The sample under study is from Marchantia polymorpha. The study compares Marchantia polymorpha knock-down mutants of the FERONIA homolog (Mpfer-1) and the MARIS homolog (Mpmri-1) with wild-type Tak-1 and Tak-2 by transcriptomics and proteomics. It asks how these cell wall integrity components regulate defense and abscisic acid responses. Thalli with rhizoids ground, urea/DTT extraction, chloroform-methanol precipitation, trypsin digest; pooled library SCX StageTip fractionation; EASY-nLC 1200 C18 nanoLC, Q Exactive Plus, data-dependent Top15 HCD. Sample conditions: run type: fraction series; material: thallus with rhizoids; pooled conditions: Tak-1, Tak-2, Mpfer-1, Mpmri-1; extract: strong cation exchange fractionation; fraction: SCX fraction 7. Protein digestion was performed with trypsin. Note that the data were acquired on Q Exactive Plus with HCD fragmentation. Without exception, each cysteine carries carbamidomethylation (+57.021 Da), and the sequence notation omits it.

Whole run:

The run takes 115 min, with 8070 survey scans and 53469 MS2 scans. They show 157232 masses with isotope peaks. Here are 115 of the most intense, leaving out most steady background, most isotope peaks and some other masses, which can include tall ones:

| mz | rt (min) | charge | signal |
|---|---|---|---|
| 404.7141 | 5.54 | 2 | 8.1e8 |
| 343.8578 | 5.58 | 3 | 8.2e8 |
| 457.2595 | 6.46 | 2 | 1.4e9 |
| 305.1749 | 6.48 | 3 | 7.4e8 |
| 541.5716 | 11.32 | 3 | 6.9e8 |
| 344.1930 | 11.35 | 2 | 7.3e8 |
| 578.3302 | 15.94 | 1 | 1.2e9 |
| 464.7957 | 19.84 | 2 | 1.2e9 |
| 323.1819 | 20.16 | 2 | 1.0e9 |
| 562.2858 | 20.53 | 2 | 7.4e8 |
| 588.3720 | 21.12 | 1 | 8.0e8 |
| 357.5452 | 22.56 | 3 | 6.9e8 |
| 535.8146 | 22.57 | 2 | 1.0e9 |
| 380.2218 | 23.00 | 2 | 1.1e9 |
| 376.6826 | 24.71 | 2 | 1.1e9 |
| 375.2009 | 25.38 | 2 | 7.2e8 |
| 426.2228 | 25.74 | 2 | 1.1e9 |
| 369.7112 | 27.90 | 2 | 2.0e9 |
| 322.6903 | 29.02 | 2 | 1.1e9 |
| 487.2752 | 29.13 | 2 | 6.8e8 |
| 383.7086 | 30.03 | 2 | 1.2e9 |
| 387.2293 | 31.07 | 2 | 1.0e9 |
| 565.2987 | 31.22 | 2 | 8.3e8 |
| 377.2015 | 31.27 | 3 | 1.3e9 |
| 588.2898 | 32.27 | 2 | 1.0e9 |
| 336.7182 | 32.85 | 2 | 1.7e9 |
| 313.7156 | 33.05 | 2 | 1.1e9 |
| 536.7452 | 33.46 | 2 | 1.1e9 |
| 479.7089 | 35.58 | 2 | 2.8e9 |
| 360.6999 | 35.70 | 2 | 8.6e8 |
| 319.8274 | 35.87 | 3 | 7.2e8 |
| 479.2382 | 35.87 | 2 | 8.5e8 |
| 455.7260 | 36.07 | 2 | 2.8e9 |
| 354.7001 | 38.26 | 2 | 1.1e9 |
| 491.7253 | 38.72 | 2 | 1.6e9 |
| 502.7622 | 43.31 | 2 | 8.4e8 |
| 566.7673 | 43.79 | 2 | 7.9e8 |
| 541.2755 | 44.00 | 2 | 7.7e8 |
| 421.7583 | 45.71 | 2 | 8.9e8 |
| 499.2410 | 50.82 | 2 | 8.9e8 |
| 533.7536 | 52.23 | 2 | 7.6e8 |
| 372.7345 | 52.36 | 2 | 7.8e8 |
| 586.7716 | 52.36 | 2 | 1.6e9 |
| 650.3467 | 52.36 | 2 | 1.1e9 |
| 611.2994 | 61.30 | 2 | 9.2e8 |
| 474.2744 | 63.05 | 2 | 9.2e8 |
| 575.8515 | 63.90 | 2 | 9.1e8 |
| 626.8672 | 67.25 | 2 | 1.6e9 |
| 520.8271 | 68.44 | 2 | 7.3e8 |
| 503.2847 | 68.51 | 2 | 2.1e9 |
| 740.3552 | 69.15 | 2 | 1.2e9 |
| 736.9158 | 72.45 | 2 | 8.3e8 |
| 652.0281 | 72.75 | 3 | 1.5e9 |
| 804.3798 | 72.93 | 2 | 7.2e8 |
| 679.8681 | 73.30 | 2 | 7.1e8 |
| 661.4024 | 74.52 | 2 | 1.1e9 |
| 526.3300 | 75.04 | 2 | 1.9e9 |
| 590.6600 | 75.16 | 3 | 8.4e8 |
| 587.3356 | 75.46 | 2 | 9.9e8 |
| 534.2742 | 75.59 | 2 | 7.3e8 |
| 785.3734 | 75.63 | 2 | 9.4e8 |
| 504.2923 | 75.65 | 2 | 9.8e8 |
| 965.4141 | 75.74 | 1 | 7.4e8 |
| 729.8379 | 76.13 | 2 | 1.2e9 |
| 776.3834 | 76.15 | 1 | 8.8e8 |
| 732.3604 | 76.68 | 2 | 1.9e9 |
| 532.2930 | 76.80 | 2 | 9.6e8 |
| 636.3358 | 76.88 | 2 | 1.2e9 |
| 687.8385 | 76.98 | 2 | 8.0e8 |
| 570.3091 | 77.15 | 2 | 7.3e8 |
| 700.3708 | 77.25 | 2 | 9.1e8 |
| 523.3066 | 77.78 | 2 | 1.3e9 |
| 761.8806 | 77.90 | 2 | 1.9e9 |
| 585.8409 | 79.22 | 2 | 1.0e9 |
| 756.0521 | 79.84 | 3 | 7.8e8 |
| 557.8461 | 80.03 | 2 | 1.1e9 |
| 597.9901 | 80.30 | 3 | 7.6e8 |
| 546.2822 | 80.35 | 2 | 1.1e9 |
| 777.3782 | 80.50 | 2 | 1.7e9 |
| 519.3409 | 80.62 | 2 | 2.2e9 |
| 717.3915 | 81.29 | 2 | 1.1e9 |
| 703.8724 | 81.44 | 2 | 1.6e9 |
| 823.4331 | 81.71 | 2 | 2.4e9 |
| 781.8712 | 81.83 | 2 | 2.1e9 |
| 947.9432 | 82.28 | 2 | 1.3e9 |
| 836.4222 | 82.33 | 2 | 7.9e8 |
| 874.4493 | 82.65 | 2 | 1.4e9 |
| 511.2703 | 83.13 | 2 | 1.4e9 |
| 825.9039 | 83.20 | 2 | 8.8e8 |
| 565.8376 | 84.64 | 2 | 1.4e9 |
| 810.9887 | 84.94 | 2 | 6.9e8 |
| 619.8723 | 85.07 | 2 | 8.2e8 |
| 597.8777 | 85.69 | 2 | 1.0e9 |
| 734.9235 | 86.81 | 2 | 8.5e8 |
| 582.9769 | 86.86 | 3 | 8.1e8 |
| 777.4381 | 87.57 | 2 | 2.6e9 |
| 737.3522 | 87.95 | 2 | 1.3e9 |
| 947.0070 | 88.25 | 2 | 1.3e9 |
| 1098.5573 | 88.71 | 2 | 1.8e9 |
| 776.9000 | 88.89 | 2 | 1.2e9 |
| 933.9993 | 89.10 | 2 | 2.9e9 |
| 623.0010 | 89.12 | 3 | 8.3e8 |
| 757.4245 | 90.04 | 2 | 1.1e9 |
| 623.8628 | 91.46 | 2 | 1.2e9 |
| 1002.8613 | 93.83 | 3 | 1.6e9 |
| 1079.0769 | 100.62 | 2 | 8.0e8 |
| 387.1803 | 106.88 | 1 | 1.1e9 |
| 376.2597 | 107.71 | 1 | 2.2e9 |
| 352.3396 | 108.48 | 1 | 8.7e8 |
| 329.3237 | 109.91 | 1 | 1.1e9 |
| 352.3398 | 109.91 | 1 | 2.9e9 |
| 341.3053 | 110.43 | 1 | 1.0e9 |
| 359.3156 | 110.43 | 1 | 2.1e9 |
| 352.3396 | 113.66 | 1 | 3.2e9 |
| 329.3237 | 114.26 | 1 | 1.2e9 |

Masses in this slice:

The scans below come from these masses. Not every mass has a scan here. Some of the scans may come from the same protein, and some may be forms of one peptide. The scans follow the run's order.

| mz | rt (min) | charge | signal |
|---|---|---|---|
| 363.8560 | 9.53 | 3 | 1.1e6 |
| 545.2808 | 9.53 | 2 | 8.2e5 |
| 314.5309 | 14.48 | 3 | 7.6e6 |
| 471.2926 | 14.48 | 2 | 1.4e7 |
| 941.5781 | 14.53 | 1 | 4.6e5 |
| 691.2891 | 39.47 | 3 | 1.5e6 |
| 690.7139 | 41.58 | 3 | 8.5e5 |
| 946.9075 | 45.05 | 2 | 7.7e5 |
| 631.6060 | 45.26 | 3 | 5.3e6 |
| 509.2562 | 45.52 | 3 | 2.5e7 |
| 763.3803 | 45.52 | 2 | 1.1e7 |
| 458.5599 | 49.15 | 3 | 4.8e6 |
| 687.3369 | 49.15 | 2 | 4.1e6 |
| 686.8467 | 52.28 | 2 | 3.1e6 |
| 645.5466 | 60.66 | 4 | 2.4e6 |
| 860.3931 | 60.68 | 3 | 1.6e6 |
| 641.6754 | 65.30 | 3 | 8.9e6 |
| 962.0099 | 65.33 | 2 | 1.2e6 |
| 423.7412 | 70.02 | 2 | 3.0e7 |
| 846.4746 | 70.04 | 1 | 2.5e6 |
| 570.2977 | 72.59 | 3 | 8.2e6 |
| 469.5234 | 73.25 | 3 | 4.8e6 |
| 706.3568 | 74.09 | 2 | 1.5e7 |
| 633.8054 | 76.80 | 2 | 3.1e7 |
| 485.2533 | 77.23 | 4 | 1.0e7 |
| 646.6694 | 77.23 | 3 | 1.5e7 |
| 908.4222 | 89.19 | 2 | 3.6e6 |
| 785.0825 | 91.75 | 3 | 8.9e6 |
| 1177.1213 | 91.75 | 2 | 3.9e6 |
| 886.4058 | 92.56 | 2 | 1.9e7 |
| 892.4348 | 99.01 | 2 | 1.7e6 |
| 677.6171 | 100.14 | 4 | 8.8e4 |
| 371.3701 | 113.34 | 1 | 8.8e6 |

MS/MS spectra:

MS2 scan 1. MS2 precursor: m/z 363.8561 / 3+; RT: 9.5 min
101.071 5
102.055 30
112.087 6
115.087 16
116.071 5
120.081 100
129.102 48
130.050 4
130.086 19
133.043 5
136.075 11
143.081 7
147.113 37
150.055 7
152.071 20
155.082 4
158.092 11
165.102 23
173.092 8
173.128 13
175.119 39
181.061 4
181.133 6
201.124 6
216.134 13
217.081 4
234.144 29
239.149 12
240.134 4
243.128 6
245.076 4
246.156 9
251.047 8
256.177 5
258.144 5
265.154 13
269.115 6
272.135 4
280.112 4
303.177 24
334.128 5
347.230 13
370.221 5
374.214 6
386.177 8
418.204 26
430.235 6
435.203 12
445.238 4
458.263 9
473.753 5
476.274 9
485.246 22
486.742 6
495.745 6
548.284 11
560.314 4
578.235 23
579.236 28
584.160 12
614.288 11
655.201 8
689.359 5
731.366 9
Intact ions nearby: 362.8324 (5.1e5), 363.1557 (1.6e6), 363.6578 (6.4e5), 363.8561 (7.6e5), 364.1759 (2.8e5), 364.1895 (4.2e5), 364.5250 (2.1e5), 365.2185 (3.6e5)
Candidates:
* VRNDEELSK: 0.99
Identified fragments: y1 = 147.113, y2 = 234.144, y3 = 347.230, y4 = 476.274, y8 2+ = 495.745, b2 = 256.177, b3 = 370.221, b4 = 485.246, b4 2+ = 243.128, b5 = 614.288, y1-H2O = 129.102, y1-NH3 = 130.086, y2-H2O = 216.134, y4-H2O = 458.263, y8-H2O 2+ = 486.742, b2-NH3 = 239.149, b2-NH3 2+ = 120.081, int RND = 386.177, E immonium = 102.055, R-NH3 immonium = 112.087

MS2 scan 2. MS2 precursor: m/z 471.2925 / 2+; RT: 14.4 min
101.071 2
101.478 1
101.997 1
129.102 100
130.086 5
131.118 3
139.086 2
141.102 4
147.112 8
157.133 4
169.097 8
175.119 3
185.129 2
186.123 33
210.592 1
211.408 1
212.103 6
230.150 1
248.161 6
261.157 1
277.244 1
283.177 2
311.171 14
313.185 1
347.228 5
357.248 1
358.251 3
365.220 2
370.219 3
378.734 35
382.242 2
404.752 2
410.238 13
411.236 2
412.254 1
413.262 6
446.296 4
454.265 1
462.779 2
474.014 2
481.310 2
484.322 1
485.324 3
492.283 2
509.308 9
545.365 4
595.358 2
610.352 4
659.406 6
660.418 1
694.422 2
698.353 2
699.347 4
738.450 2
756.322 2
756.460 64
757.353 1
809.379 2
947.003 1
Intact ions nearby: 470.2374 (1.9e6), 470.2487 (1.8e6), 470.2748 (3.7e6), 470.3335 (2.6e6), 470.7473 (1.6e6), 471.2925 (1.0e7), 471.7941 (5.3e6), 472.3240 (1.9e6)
Candidates:
* GKPNVVVTK: 0.99
Identified fragments: y1 = 147.112, y2 = 248.161, y3 = 347.228, y4 = 446.296, y5 = 545.365, y6 = 659.406, y7 = 756.460, y7 2+ = 378.734, b2 = 186.123, b3 = 283.177, b6 = 595.358, b7 = 694.422, y1-H2O = 129.102, y1-NH3 = 130.086, y2-H2O = 230.150, y7-H2O = 738.450, y7-NH3 2+ = 370.219, b2-NH3 = 169.097, precursor-NH3 2+ = 462.779, int PN = 212.103, int PNV = 311.171, int NVV = 313.185, int PNVV = 410.238, int NVVV = 412.254, int PNVVV = 509.308, int PNVVVT = 610.352

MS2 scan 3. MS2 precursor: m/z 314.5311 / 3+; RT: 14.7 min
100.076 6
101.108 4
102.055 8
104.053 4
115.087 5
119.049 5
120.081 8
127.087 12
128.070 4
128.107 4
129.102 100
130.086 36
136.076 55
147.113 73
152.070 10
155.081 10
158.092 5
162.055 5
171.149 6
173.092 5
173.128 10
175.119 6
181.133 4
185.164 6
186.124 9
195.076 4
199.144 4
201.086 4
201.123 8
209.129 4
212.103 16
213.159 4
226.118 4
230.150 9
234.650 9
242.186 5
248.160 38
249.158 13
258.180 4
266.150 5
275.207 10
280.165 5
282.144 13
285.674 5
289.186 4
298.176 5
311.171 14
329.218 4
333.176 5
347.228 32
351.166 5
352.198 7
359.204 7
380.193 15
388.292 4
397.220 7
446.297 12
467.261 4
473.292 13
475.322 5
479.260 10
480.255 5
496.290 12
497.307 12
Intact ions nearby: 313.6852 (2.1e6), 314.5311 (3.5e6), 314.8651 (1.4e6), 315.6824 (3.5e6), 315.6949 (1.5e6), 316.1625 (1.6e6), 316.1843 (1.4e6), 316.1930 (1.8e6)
Same neutral mass as scan 2, in a different charge state and at about the same time. Shared peaks include that scan's b2, y1, y2, y3 and y4.
Candidates:
* GKPNVVVTK: 0.99
Identified fragments: y1 = 147.113, y2 = 248.160, y3 = 347.228, y4 = 446.297, b2 = 186.124, b4 = 397.220, b5 = 496.290, y1-H2O = 129.102, y1-NH3 = 130.086, y2-H2O = 230.150, y3-H2O = 329.218, b3-NH3 = 266.150, b4-NH3 = 380.193, b5-NH3 = 479.260, int PNV = 311.171, K immonium = 101.108

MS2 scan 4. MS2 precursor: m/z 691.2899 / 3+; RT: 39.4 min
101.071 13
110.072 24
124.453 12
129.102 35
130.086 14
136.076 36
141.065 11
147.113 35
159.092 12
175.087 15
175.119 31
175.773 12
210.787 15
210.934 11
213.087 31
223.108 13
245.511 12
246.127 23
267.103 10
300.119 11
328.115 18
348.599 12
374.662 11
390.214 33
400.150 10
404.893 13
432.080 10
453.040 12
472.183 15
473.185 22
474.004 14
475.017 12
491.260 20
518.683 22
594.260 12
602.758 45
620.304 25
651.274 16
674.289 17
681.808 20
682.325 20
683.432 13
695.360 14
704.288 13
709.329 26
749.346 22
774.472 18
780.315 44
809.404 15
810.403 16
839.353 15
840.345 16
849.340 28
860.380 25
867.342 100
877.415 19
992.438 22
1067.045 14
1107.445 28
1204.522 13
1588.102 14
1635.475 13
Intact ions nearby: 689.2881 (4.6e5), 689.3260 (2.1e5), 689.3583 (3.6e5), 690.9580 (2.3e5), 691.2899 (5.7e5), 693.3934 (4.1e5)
Candidates:
* YSRDEESPDDQEETGWK at M+1: 0.99
Identified fragments: y1 = 147.113, y3 = 390.214, y4 = 491.260, y5 = 620.304, y6 = 749.346, y7 = 877.415, y8 = 992.438, y10 = 1204.522, y10 2+ = 602.758, b5 = 651.274, b6 = 780.315, b7 = 867.342, y1-H2O = 129.102, y1-NH3 = 130.086, y7-NH3 = 860.380, b7-H2O = 849.340, a2 = 223.108, a7 = 839.353, int PD = 213.087, int SPD = 300.119, int PDD = 328.115, Q immonium = 101.071, Y immonium = 136.076, W immonium = 159.092

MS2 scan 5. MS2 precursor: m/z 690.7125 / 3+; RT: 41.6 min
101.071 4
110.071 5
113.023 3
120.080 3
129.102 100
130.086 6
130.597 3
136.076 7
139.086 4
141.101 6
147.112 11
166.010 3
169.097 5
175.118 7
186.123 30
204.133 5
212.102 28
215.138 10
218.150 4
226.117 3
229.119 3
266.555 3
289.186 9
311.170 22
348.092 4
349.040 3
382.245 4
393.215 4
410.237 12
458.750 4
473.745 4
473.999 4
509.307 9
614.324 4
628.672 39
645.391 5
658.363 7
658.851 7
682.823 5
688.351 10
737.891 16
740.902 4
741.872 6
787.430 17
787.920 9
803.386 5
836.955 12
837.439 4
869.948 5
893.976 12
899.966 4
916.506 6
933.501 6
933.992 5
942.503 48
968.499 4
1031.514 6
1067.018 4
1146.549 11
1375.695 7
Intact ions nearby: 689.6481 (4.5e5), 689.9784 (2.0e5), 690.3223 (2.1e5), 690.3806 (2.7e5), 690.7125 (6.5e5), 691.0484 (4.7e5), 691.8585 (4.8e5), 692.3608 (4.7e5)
Candidates:
* GKPNVVVTKDDGVDKLDAAK at M+1: 0.99
Identified fragments: y1 = 147.112, y2 = 218.150, y3 = 289.186, y6 = 645.391, y9 = 916.506, y9 2+ = 458.750, y11 = 1146.549, y13 = 1375.695, y13 2+ = 688.351, y14 2+ = 737.891, y15 2+ = 787.430, y16 2+ = 836.955, y17 2+ = 893.976, y18 2+ = 942.503, y18 3+ = 628.672, b2 = 186.123, y1-H2O = 129.102, y1-NH3 = 130.086, y18-H2O 2+ = 933.501, y18-NH3 2+ = 933.992, b2-NH3 = 169.097, int PNV = 311.170, int PNVV = 410.237, int PNVVV = 509.307

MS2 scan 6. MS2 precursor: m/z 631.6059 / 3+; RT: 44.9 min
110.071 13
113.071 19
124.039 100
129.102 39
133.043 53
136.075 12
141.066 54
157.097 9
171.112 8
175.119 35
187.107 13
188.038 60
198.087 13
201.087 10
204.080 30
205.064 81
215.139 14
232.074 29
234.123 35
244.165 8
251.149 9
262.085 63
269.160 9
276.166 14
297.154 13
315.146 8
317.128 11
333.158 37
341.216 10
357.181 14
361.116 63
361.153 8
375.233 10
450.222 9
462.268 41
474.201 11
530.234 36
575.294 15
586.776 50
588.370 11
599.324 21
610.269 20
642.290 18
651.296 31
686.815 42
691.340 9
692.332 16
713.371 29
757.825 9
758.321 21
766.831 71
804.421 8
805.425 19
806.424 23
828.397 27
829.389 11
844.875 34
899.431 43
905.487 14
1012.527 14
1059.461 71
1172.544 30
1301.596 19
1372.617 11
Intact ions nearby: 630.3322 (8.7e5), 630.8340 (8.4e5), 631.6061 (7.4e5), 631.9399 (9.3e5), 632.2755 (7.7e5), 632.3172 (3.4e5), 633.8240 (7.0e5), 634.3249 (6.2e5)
Candidates:
* GM[Oxidation]GVCAELCADNHSVTR: 0.99
Identified fragments: y1 = 175.119, y2 = 276.166, y3 = 375.233, y4 = 462.268, y5 = 599.324, y6 = 713.371, y7 = 828.397, y8 = 899.431, y8 2+ = 450.222, y9 = 1059.461, y9 2+ = 530.234, y10 = 1172.544, y10 2+ = 586.776, y11 = 1301.596, y11 2+ = 651.296, y12 = 1372.617, y12 2+ = 686.815, y13 2+ = 766.831, y15 2+ = 844.875, b2 = 205.064, b3 = 262.085, b4 = 361.153, y11-H2O 2+ = 642.290, y13-H2O 2+ = 757.825, y13-NH3 2+ = 758.321, b2-CH4SO = 141.066, b3-CH4SO = 198.087, b4-CH4SO = 297.154, a4 = 333.158, precursor-CH4SO 3+ = 610.269, int GV-CO = 129.102, int GV = 157.097, int SV = 187.107, int AE = 201.087, int CA-CO = 204.080, int CA = 232.074, int GVC = 317.128, int CAE = 361.116, int CAEL = 474.201, H immonium = 110.071, C(cam) immonium = 133.043

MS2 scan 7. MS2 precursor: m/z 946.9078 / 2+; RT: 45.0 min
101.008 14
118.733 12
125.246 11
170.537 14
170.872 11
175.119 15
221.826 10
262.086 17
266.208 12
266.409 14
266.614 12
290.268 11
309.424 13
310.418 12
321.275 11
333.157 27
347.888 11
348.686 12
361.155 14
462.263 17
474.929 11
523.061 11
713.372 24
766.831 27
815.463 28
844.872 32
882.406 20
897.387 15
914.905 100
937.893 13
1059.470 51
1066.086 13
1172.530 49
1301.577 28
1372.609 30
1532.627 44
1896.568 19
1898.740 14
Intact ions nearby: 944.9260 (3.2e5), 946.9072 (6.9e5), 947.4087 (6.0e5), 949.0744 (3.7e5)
Same neutral mass as scan 6, in a different charge state and at about the same time. The peaks in common include that scan's y4, y6, y9, y10, y11, y12, y13 2+ and y15 2+.
Candidates:
* GM[Oxidation]GVCAELCADNHSVTR: 0.99
Identified fragments: y1 = 175.119, y4 = 462.263, y6 = 713.372, y9 = 1059.470, y10 = 1172.530, y11 = 1301.577, y12 = 1372.609, y13 2+ = 766.831, y15 2+ = 844.872, b3 = 262.086, b4 = 361.155, y8-NH3 = 882.406, a4 = 333.157, precursor-CH4SO 2+ = 914.905, precursor-H2O 2+ = 937.893

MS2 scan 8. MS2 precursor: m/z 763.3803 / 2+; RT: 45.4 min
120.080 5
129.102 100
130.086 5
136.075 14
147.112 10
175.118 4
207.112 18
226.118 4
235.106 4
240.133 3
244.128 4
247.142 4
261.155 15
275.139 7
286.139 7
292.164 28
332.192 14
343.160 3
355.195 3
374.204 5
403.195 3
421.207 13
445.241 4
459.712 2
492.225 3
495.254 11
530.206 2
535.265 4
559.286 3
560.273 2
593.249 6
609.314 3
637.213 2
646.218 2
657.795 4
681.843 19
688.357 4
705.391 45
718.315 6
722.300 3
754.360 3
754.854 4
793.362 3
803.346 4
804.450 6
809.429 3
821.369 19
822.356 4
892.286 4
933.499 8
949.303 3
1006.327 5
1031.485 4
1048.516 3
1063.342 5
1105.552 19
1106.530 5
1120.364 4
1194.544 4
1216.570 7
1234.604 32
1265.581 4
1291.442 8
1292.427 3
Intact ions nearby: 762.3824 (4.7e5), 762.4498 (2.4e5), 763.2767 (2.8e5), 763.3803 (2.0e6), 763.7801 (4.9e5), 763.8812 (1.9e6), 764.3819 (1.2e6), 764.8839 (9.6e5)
Candidates:
* YKEGDEVPLYANK: 0.99
Identified fragments: y1 = 147.112, y2 = 261.155, y3 = 332.192, y4 = 495.254, y6 = 705.391, y7 = 804.450, y8 = 933.499, y9 = 1048.516, y10 = 1105.552, y11 = 1234.604, y12 2+ = 681.843, b2 = 292.164, b3 = 421.207, b5 = 593.249, b6 = 722.300, b7 = 821.369, b8 2+ = 459.712, b9 = 1031.485, b10 = 1194.544, b11 = 1265.581, y1-H2O = 129.102, y1-NH3 = 130.086, y2-NH3 = 244.128, y6-NH3 = 688.357, y11-H2O = 1216.570, b2-NH3 = 275.139, b3-H2O = 403.195, b7-H2O = 803.346, precursor-H2O 2+ = 754.360, precursor-NH3 2+ = 754.854, int YA-CO = 207.112, int YA = 235.106, int PLY = 374.204, int PLYA = 445.241, int PLYAN = 559.286, Y immonium = 136.075

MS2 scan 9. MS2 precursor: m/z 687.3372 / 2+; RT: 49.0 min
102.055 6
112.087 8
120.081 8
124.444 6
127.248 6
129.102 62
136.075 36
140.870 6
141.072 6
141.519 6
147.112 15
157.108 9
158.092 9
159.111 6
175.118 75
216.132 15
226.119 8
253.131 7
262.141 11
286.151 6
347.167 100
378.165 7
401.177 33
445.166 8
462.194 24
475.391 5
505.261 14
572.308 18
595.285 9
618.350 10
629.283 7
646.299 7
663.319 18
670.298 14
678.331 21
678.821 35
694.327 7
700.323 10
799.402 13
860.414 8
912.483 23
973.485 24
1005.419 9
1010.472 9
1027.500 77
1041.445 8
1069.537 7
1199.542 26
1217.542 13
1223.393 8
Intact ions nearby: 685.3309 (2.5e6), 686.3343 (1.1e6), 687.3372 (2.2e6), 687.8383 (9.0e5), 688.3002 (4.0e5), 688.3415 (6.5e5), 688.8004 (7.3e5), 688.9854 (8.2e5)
Candidates:
* REDLGEVLN[Deamidated]GDR: 0.99
Identified fragments: y1 = 175.118, y3 = 347.167, y4 = 462.194, y8 = 860.414, y9 = 973.485, y11 = 1217.542, b2 = 286.151, b3 = 401.177, b6 = 700.323, b7 = 799.402, b8 = 912.483, b9 = 1027.500, b11 = 1199.542, y1-H2O = 157.108, y1-NH3 = 158.092, y4-NH3 = 445.166, b9-NH3 = 1010.472, precursor-H2O 2+ = 678.331, precursor-NH3 2+ = 678.821, E immonium = 102.055, R-NH3 immonium = 112.087

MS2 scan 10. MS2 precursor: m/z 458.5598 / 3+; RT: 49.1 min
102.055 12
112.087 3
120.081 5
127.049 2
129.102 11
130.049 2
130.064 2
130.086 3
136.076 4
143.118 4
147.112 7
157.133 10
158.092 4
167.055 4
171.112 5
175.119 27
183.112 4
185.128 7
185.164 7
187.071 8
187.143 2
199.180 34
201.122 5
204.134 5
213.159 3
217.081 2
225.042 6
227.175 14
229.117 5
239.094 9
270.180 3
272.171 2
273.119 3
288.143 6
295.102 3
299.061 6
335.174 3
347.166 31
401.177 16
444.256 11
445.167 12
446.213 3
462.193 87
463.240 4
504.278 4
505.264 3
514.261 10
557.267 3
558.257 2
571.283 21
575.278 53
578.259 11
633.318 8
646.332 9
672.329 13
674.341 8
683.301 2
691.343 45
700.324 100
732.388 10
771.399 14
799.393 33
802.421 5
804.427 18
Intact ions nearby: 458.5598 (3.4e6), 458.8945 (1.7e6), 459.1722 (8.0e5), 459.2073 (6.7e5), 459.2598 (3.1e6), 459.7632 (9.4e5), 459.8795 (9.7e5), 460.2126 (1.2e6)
The same neutral mass as scan 9, at another charge and at about the same time. The peaks in common include that scan's b3, b6, b7, y1, y3 and y4.
Candidates:
* REDLGEVLN[Deamidated]GDR: 0.99
Identified fragments: y1 = 175.119, y3 = 347.166, y4 = 462.193, y5 = 575.278, y5 2+ = 288.143, y6 = 674.341, b3 = 401.177, b4 = 514.261, b5 = 571.283, b6 = 700.324, b7 = 799.393, y1-NH3 = 158.092, y2-NH3 = 273.119, y4-NH3 = 445.167, y5-H2O = 557.267, b6-NH3 = 683.301, a6 = 672.329, a7 = 771.399, int LG-CO = 143.118, int LG = 171.112, int VL-CO = 185.164, int GE = 187.071, int DL-CO = 201.122, int VL = 213.159, int DL = 229.117, E immonium = 102.055, R-NH3 immonium = 112.087

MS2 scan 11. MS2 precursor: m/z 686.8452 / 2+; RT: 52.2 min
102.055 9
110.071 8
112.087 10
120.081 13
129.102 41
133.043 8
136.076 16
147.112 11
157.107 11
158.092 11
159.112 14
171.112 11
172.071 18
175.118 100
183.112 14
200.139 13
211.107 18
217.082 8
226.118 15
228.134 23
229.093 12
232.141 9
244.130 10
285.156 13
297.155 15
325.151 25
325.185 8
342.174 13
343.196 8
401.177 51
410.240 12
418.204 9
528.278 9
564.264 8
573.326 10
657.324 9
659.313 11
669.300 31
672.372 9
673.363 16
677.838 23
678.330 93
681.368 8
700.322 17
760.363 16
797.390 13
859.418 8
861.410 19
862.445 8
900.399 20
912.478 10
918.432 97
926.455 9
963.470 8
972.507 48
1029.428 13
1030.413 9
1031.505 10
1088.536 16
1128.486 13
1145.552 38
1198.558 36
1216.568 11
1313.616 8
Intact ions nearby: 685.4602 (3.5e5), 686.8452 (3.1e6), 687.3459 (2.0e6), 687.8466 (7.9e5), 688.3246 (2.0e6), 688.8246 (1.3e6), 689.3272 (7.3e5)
Relative to scan 10, the neutral mass is about 0.98 Da lighter. Recurring here: scan 10's b3, b6 and y1. Shifted by that mass: scan 10's y6 to 673.363.
Candidates:
* REDLGEVLNGDR: 0.99
Identified fragments: y1 = 175.118, y6 = 673.363, y8 = 859.418, y9 = 972.507, y11 = 1216.568, b3 = 401.177, b6 = 700.322, b8 = 912.478, b11 = 1198.558, y1-H2O = 157.107, y1-NH3 = 158.092, precursor-H2O 2+ = 677.838, precursor-NH3 2+ = 678.330, int LNG = 285.156, E immonium = 102.055, R-NH3 immonium = 112.087

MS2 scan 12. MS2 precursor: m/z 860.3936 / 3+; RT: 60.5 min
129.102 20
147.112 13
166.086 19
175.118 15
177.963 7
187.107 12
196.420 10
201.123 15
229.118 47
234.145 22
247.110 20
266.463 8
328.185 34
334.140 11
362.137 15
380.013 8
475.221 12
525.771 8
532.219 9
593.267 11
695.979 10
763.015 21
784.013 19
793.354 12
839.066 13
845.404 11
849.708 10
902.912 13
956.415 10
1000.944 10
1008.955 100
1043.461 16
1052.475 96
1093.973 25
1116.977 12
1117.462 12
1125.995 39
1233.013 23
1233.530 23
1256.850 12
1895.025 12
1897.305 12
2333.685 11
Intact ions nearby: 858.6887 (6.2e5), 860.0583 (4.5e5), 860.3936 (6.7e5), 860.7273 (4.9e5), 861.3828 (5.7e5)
Candidates:
* IDVM[Oxidation]SPDDTLRPEHYAETEESK at M+1: 0.99
Identified fragments: y1 = 147.112, y2 = 234.145, y7 = 793.354, y8 = 956.415, y14 2+ = 845.404, y15 2+ = 902.912, y17 2+ = 1008.955, y18 2+ = 1052.475, y19 2+ = 1125.995, y20 3+ = 784.013, b2 = 229.118, b3 = 328.185, b4 = 475.221, y1-H2O = 129.102, y18-H2O 2+ = 1043.461, y19-H2O 2+ = 1116.977, a2 = 201.123, int VM[Oxidation] = 247.110, int VM[Oxidation]S = 334.140, int DVM[Oxidation] = 362.137

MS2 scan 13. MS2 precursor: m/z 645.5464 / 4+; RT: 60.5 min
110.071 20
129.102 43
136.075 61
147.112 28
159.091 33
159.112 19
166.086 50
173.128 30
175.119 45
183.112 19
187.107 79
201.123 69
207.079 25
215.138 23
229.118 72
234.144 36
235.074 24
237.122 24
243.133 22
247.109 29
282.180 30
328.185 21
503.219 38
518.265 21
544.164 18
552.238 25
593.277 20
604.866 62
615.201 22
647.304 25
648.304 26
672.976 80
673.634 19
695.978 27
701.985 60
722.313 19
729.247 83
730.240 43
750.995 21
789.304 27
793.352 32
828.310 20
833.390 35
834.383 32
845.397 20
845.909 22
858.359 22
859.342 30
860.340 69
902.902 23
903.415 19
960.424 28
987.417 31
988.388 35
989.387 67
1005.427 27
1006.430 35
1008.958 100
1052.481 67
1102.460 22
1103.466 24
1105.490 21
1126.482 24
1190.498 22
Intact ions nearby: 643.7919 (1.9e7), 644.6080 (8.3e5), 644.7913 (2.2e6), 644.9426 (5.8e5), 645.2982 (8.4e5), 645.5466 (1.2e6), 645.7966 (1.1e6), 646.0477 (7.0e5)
Candidates:
* IDVM[Oxidation]SPDDTLRPEHYAETEESK at M+1: 0.99
Identified fragments: y1 = 147.112, y2 = 234.144, y5 = 593.277, y6 = 722.313, y7 = 793.352, y14 2+ = 845.397, y16 2+ = 960.424, y17 2+ = 1008.958, y17 3+ = 672.976, y18 2+ = 1052.481, y18 3+ = 701.985, y19 3+ = 750.995, b2 = 229.118, b3 = 328.185, y1-H2O = 129.102, a2 = 201.123, H immonium = 110.071, Y immonium = 136.075

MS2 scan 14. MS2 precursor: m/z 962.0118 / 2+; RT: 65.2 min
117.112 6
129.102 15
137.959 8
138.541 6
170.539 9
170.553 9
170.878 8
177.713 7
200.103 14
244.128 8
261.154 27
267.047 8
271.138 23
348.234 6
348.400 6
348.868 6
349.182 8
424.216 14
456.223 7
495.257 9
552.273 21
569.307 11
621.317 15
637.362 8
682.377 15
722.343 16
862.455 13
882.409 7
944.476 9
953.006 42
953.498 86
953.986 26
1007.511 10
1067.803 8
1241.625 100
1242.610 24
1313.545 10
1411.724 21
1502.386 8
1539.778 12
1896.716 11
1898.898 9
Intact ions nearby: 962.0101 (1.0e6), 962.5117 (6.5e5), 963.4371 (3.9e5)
Candidates:
* QAALGAGLPHSVVCTTVNK: 0.99
Identified fragments: y2 = 261.154, y6 = 722.343, y9 = 1007.511, y11 = 1241.625, y11 2+ = 621.317, y13 = 1411.724, y15 = 1539.778, y17 2+ = 862.455, b2 = 200.103, b3 = 271.138, b7 = 569.307, b8 = 682.377, y1-H2O = 129.102, y2-NH3 = 244.128, b5-NH3 = 424.216, b6-NH3 = 495.257, b7-NH3 = 552.273, precursor-H2O 2+ = 953.006, precursor-NH3 2+ = 953.498

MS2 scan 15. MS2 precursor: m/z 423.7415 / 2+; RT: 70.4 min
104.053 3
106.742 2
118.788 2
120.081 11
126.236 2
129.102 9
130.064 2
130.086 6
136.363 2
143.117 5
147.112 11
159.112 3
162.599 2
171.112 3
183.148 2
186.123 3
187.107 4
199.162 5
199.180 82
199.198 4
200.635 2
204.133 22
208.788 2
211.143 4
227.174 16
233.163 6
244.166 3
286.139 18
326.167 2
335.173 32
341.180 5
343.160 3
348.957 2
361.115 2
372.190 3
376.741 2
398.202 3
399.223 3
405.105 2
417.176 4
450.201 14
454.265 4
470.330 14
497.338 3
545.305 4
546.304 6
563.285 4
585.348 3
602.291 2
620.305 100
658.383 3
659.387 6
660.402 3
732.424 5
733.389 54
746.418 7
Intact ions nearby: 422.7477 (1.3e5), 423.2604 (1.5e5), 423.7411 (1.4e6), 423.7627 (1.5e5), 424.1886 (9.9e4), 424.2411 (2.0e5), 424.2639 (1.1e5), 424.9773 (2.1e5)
Candidates:
* ILGLDMGK: 0.99
Identified fragments: y1 = 147.112, y2 = 204.133, y3 = 335.173, y4 = 450.201, y5 = 563.285, y6 = 620.305, y7 = 733.389, b2 = 227.174, y1-H2O = 129.102, y1-NH3 = 130.086, y2-H2O = 186.123, y2-NH3 = 187.107, y6-H2O = 602.291, a2 = 199.180, int LG-CO = 143.117, int LG = 171.112, int GLD = 286.139, int LGLD = 399.223, int GLDM = 417.176, M immonium = 104.053

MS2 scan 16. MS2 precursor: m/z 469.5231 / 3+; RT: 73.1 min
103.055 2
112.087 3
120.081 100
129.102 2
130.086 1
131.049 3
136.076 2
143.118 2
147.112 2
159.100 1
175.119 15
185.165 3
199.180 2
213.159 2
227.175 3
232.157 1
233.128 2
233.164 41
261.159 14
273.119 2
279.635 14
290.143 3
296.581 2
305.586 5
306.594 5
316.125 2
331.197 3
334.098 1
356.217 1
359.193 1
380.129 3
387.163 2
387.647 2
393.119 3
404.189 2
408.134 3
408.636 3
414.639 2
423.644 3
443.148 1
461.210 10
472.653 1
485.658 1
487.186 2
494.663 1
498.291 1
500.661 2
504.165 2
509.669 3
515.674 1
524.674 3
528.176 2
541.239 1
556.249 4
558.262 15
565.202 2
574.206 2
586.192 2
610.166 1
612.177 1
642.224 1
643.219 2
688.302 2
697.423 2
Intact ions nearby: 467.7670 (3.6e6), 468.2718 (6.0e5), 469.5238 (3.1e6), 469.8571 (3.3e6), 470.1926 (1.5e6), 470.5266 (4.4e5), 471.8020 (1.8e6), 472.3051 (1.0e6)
Candidates: unassigned

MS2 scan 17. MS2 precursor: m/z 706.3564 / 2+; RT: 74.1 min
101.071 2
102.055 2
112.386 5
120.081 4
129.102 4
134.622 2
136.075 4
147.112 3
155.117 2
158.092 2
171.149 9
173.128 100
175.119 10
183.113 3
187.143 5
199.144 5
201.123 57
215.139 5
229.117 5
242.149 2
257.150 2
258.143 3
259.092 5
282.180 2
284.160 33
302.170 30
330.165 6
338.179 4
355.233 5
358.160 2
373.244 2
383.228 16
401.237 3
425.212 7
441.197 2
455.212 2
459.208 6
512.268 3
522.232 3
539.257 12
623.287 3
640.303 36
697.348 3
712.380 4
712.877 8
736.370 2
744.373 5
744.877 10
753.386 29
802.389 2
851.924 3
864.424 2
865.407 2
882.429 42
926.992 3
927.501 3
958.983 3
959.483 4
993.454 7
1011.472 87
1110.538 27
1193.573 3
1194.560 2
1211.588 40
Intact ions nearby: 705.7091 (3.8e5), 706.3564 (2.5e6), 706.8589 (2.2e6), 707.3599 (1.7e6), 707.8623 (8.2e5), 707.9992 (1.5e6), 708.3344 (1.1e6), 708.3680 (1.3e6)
Candidates:
* SITVEEITNSYR: 0.99
Identified fragments: y1 = 175.119, y2 = 338.179, y3 = 425.212, y4 = 539.257, y5 = 640.303, y6 = 753.386, y7 = 882.429, y8 = 1011.472, y9 = 1110.538, y10 = 1211.588, b2 = 201.123, b3 = 302.170, b4 = 401.237, y1-NH3 = 158.092, y4-NH3 = 522.232, y7-H2O = 864.424, y7-NH3 = 865.407, y8-H2O = 993.454, y10-H2O = 1193.573, y10-NH3 = 1194.560, b2-H2O = 183.113, b3-H2O = 284.160, b4-H2O = 383.228, b5-H2O = 512.268, a2 = 173.128, a4 = 373.244, precursor-H2O 2+ = 697.348, int IT-CO = 187.143, int IT = 215.139, int VE = 229.117, int EE = 259.092, int TVE = 330.165, int VEE = 358.160, int TVEE = 459.208, E immonium = 102.055, Y immonium = 136.075

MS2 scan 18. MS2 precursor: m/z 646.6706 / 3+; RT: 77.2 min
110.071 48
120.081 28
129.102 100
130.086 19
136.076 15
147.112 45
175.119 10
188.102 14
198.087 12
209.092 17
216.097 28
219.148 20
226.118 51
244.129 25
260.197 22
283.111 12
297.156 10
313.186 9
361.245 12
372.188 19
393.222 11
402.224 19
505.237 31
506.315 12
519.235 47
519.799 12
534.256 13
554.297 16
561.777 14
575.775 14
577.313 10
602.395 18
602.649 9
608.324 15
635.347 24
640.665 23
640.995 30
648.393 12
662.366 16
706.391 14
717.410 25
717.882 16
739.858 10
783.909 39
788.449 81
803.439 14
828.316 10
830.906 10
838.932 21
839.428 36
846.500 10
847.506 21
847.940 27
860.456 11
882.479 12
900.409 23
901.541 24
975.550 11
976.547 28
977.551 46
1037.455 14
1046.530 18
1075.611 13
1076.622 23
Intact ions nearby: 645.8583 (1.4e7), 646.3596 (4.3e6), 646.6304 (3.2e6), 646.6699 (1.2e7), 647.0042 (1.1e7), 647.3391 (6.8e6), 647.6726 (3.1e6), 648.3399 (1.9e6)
Candidates:
* DKQDQGLDHIADGLATLK: 0.99
Identified fragments: y1 = 147.112, y2 = 260.197, y3 = 361.245, y7 = 717.410, y8 = 788.449, y9 = 901.541, y10 2+ = 519.799, y11 2+ = 577.313, y13 2+ = 662.366, y15 2+ = 783.909, y16 2+ = 847.940, y17 3+ = 608.324, b2 = 244.129, b3 = 372.188, b8 = 900.409, b9 = 1037.455, b9 2+ = 519.235, b10 2+ = 575.775, y1-H2O = 129.102, y1-NH3 = 130.086, y14-NH3 2+ = 717.882, y16-H2O 2+ = 838.932, y16-NH3 2+ = 839.428, b2-H2O = 226.118, b16-H2O 2+ = 830.906, precursor-H2O 3+ = 640.665, precursor-NH3 3+ = 640.995, H immonium = 110.071

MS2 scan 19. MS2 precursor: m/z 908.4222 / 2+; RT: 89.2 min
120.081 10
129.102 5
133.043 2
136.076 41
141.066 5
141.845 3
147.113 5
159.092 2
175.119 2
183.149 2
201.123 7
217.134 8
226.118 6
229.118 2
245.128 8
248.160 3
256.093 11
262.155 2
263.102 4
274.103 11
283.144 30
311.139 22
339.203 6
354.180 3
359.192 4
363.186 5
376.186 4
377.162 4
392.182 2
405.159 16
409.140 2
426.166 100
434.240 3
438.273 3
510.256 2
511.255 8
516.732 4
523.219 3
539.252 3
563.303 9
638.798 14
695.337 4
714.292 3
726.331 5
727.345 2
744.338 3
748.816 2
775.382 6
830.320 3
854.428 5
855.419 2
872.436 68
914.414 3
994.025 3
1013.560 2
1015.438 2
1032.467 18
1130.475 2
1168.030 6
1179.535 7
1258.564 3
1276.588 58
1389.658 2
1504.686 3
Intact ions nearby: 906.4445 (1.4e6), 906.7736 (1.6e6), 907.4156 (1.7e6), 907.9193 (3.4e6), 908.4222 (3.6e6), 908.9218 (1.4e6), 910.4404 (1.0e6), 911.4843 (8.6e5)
Candidates:
* YFDLPFCPPDSLSEK at M+1: 0.99
Identified fragments: y1 = 147.113, y3 = 363.186, y5 = 563.303, y7 = 775.382, y8 = 872.436, y9 = 1032.467, y9 2+ = 516.732, y10 = 1179.535, y11 = 1276.588, y11 2+ = 638.798, y12 = 1389.658, y12 2+ = 695.337, y13 = 1504.686, b2 = 311.139, b3 = 426.166, b4 = 539.252, y1-H2O = 129.102, y8-H2O = 854.428, y9-NH3 = 1015.438, y13-NH3 2+ = 744.338, a2 = 283.144, a4 = 511.255, int SL = 201.123, int PF-CO = 217.134, int DL = 229.118, int PF = 245.128, int FD = 263.102, int FDL = 376.186, int PFC = 405.159, int PPDSL = 510.256, int PFCPPD = 714.292, F immonium = 120.081, C(cam) immonium = 133.043, Y immonium = 136.076

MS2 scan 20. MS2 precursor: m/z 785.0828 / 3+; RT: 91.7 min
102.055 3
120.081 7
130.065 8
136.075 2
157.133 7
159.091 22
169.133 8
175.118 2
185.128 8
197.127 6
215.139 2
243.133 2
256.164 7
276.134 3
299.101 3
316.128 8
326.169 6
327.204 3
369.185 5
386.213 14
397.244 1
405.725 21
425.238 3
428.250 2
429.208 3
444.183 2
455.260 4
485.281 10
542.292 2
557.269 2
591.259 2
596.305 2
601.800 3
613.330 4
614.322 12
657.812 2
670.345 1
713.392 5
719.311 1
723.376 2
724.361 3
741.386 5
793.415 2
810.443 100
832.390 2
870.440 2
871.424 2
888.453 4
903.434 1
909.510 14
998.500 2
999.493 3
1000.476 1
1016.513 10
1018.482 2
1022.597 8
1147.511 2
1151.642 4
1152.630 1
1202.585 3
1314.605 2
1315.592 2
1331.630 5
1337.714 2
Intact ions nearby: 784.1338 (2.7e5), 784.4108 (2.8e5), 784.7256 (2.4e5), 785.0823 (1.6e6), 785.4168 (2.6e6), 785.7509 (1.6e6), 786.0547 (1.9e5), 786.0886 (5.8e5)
Candidates:
* AIAATNAGAFQWEIVPVEVPGGR: 0.99
Identified fragments: y1 = 175.118, y4 = 386.213, y5 = 485.281, y6 = 614.322, y7 = 713.392, y8 = 810.443, y8 2+ = 405.725, y9 = 909.510, y9 2+ = 455.260, y10 = 1022.597, y11 = 1151.642, y12 = 1337.714, b2 = 185.128, b3 = 256.164, b4 = 327.204, b5 = 428.250, b6 = 542.292, b7 = 613.330, b8 = 670.345, b9 = 741.386, b10 = 888.453, b11 = 1016.513, b12 = 1202.585, b13 = 1331.630, y4-NH3 = 369.185, y8-NH3 = 793.415, b7-NH3 = 596.305, b9-H2O = 723.376, b9-NH3 = 724.361, b10-H2O = 870.440, b10-NH3 = 871.424, b11-H2O = 998.500, b11-NH3 = 999.493, b13-NH3 = 1314.605, a2 = 157.133, int VP-CO = 169.133, int VP = 197.127, int EI-CO = 215.139, int EI = 243.133, int FQ = 276.134, int WE = 316.128, int PVE = 326.169, int VPVE = 425.238, int WEI = 429.208, int QWE = 444.183, int QWEI = 557.269, E immonium = 102.055, F immonium = 120.081, W immonium = 159.091

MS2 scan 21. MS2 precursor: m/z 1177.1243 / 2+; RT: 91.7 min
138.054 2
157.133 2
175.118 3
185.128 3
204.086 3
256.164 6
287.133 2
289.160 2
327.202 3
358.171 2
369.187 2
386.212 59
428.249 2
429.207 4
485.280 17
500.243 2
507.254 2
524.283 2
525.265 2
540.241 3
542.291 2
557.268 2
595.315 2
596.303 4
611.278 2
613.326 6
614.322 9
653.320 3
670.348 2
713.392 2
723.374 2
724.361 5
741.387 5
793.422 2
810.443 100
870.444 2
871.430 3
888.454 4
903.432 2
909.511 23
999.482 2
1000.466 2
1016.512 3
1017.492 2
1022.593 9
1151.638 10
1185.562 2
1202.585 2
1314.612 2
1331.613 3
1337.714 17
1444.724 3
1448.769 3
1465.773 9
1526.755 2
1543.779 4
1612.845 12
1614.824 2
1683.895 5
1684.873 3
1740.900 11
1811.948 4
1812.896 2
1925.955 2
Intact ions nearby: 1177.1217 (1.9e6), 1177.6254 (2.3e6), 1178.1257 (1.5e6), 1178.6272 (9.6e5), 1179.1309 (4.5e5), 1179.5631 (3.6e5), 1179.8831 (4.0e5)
The same neutral mass as scan 20, at another charge and at about the same time. The peaks in common include that scan's y5, y6, y7, y8, y9, y10, y11 and y12.
Candidates:
* AIAATNAGAFQWEIVPVEVPGGR: 0.99
Identified fragments: y1 = 175.118, y3 = 289.160, y4 = 386.212, y5 = 485.280, y6 = 614.322, y7 = 713.392, y8 = 810.443, y9 = 909.511, y10 = 1022.593, y11 = 1151.638, y12 = 1337.714, y13 = 1465.773, y14 = 1612.845, y15 = 1683.895, y16 = 1740.900, y17 = 1811.948, b2 = 185.128, b3 = 256.164, b4 = 327.202, b5 = 428.249, b6 = 542.291, b7 = 613.326, b8 = 670.348, b9 = 741.387, b10 = 888.454, b11 = 1016.512, b12 = 1202.585, b14 = 1444.724, b15 = 1543.779, y4-NH3 = 369.187, y8-NH3 = 793.422, b6-H2O = 524.283, b6-NH3 = 525.265, b7-H2O = 595.315, b7-NH3 = 596.303, b8-NH3 = 653.320, b9-H2O = 723.374, b9-NH3 = 724.361, b10-H2O = 870.444, b10-NH3 = 871.430, b11-NH3 = 999.482, b12-NH3 = 1185.562, b13-NH3 = 1314.612, b15-NH3 = 1526.755, a2 = 157.133, int ATN = 287.133, int AATN = 358.171, int QWEI = 557.268

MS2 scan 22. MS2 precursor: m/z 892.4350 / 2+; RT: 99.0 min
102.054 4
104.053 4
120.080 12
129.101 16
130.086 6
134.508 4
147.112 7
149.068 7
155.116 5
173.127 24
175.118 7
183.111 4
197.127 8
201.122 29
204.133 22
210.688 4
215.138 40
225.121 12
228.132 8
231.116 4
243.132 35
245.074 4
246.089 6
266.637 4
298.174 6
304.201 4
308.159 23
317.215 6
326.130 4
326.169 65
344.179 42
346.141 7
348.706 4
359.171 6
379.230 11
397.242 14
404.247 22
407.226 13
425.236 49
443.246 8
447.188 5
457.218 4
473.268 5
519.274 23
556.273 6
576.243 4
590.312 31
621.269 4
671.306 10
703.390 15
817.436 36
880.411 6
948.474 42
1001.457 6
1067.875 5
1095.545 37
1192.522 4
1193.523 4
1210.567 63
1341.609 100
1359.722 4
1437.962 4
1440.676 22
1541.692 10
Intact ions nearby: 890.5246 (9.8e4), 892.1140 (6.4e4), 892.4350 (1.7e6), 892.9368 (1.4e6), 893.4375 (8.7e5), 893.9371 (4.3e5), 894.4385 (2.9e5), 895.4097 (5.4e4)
Candidates:
* ELTVMDFMNIADSLGK: 0.99
Identified fragments: y1 = 147.112, y2 = 204.133, y3 = 317.215, y4 = 404.247, y5 = 519.274, y6 = 590.312, y7 = 703.390, y8 = 817.436, y9 = 948.474, y10 = 1095.545, y11 = 1210.567, y12 = 1341.609, y12 2+ = 671.306, y13 = 1440.676, b2 = 243.132, b3 = 344.179, b4 = 443.246, y1-H2O = 129.101, y1-NH3 = 130.086, b2-H2O = 225.121, b3-H2O = 326.169, b4-H2O = 425.236, b5-H2O = 556.273, a1 = 102.054, a2 = 215.138, int TV-CO = 173.127, int TV-H2O = 183.111, int TV = 201.122, int NI = 228.132, int VM = 231.116, int MN = 246.089, int VMD = 346.141, int MNI = 359.171, int TVMD = 447.188, M immonium = 104.053, F immonium = 120.080

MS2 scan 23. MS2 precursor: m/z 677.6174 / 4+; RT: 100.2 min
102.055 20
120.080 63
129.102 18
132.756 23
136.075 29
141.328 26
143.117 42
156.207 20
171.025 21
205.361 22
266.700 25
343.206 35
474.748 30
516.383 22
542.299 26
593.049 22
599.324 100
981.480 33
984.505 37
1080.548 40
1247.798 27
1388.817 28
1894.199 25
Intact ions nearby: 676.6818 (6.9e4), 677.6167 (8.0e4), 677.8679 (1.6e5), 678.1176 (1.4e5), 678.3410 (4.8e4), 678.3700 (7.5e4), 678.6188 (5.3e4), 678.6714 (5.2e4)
Candidates:
* AGVDPALVEEVIFGNVLSANLGQAPAR: 0.60
Identified fragments: y3 = 343.206, y5 = 542.299, y6 = 599.324, y10 = 984.505, b10 = 981.480, b11 = 1080.548, E immonium = 102.055, F immonium = 120.080

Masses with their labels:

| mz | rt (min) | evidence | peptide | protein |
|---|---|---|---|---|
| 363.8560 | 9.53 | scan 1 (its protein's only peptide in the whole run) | VRNDEELSK | Histone H2A (A0A176WE44) (rests on one peptide) |
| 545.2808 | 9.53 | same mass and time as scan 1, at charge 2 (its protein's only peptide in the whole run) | VRNDEELSK | Histone H2A (A0A176WE44) (rests on one peptide) |
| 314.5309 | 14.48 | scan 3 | GKPNVVVTK | Uncharacterized protein (A0A176WFX6) |
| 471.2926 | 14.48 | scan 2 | GKPNVVVTK | Uncharacterized protein (A0A176WFX6) |
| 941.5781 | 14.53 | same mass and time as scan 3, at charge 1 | GKPNVVVTK | Uncharacterized protein (A0A176WFX6) |
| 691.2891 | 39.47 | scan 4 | YSRDEESPDDQEETGWK at M+1 | Transmembrane 9 superfamily member (A0A176VWY3) |
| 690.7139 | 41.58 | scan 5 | GKPNVVVTKDDGVDKLDAAK at M+1 | Uncharacterized protein (A0A176WFX6) |
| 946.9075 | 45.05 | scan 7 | GM[Oxidation]GVCAELCADNHSVTR | Uncharacterized protein (A0A176WFX6) |
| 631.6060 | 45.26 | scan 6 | GM[Oxidation]GVCAELCADNHSVTR | Uncharacterized protein (A0A176WFX6) |
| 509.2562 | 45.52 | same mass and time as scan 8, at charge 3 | YKEGDEVPLYANK | Transmembrane 9 superfamily member (A0A176VWY3) |
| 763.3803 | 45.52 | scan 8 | YKEGDEVPLYANK | Transmembrane 9 superfamily member (A0A176VWY3) |
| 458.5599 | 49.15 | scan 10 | REDLGEVLN[Deamidated]GDR | Transmembrane 9 superfamily member (A0A176VWY3) |
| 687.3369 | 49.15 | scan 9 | REDLGEVLN[Deamidated]GDR | Transmembrane 9 superfamily member (A0A176VWY3) |
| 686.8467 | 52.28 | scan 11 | REDLGEVLNGDR | Transmembrane 9 superfamily member (A0A176VWY3) |
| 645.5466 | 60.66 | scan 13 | IDVM[Oxidation]SPDDTLRPEHYAETEESK at M+1 | t-SNARE coiled-coil homology domain-containing protein (A0A176W4U5) |
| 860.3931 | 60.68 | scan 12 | IDVM[Oxidation]SPDDTLRPEHYAETEESK at M+1 | t-SNARE coiled-coil homology domain-containing protein (A0A176W4U5) |
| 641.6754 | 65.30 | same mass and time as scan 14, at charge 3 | QAALGAGLPHSVVCTTVNK | Uncharacterized protein (A0A176WFX6) |
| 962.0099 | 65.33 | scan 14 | QAALGAGLPHSVVCTTVNK | Uncharacterized protein (A0A176WFX6) |
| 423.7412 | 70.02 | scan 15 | ILGLDMGK | Uncharacterized protein (A0A176WFX6) |
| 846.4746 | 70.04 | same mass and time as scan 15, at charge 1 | ILGLDMGK | Uncharacterized protein (A0A176WFX6) |
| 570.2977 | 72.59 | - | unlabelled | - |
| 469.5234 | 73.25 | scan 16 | unlabelled | - |
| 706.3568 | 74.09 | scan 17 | SITVEEITNSYR | CBS domain-containing protein (A0A176W4Y9) |
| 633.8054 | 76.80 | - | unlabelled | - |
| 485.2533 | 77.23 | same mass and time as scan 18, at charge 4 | DKQDQGLDHIADGLATLK | t-SNARE coiled-coil homology domain-containing protein (A0A176W4U5) |
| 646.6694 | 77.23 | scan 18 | DKQDQGLDHIADGLATLK | t-SNARE coiled-coil homology domain-containing protein (A0A176W4U5) |
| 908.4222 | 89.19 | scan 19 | YFDLPFCPPDSLSEK at M+1 | Transmembrane 9 superfamily member (A0A176VWY3) |
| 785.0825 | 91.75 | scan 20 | AIAATNAGAFQWEIVPVEVPGGR | Uncharacterized protein (A0A176WFX6) |
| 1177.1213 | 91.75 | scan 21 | AIAATNAGAFQWEIVPVEVPGGR | Uncharacterized protein (A0A176WFX6) |
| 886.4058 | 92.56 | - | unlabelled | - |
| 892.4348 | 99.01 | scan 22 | ELTVMDFMNIADSLGK | CBS domain-containing protein (A0A176W4Y9) |
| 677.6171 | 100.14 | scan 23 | AGVDPALVEEVIFGNVLSANLGQAPAR (uncertain) | Uncharacterized protein (A0A176WFX6), if the peptide is right |
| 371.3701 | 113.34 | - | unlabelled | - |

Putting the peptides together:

- Scans 2, 3, 5, 6, 7, 14, 15, 20 and 21: 6 peptides of Uncharacterized protein (AXG93_2912s1090, A0A176WFX6). These scans cover residues 118-136, 206-222, 236-278 and 380-387 of its 451 residues. Scan 23 may belong here too.
- Scans 4, 8, 9, 10, 11 and 19: 4 peptides of Transmembrane 9 superfamily member (AXG93_4343s1660, A0A176VWY3). These scans cover residues 34-46, 59-85 and 257-273 of its 588 residues.
- Scans 12, 13 and 18: 2 peptides of t-SNARE coiled-coil homology domain-containing protein (AXG93_3137s1130, A0A176W4U5). These scans cover residues 146-167 and 178-195 of its 407 residues.
- Scans 17 and 22: 2 peptides of CBS domain-containing protein (AXG93_59s1100, A0A176W4Y9). These scans cover residues 205-216 and 355-370 of its 451 residues.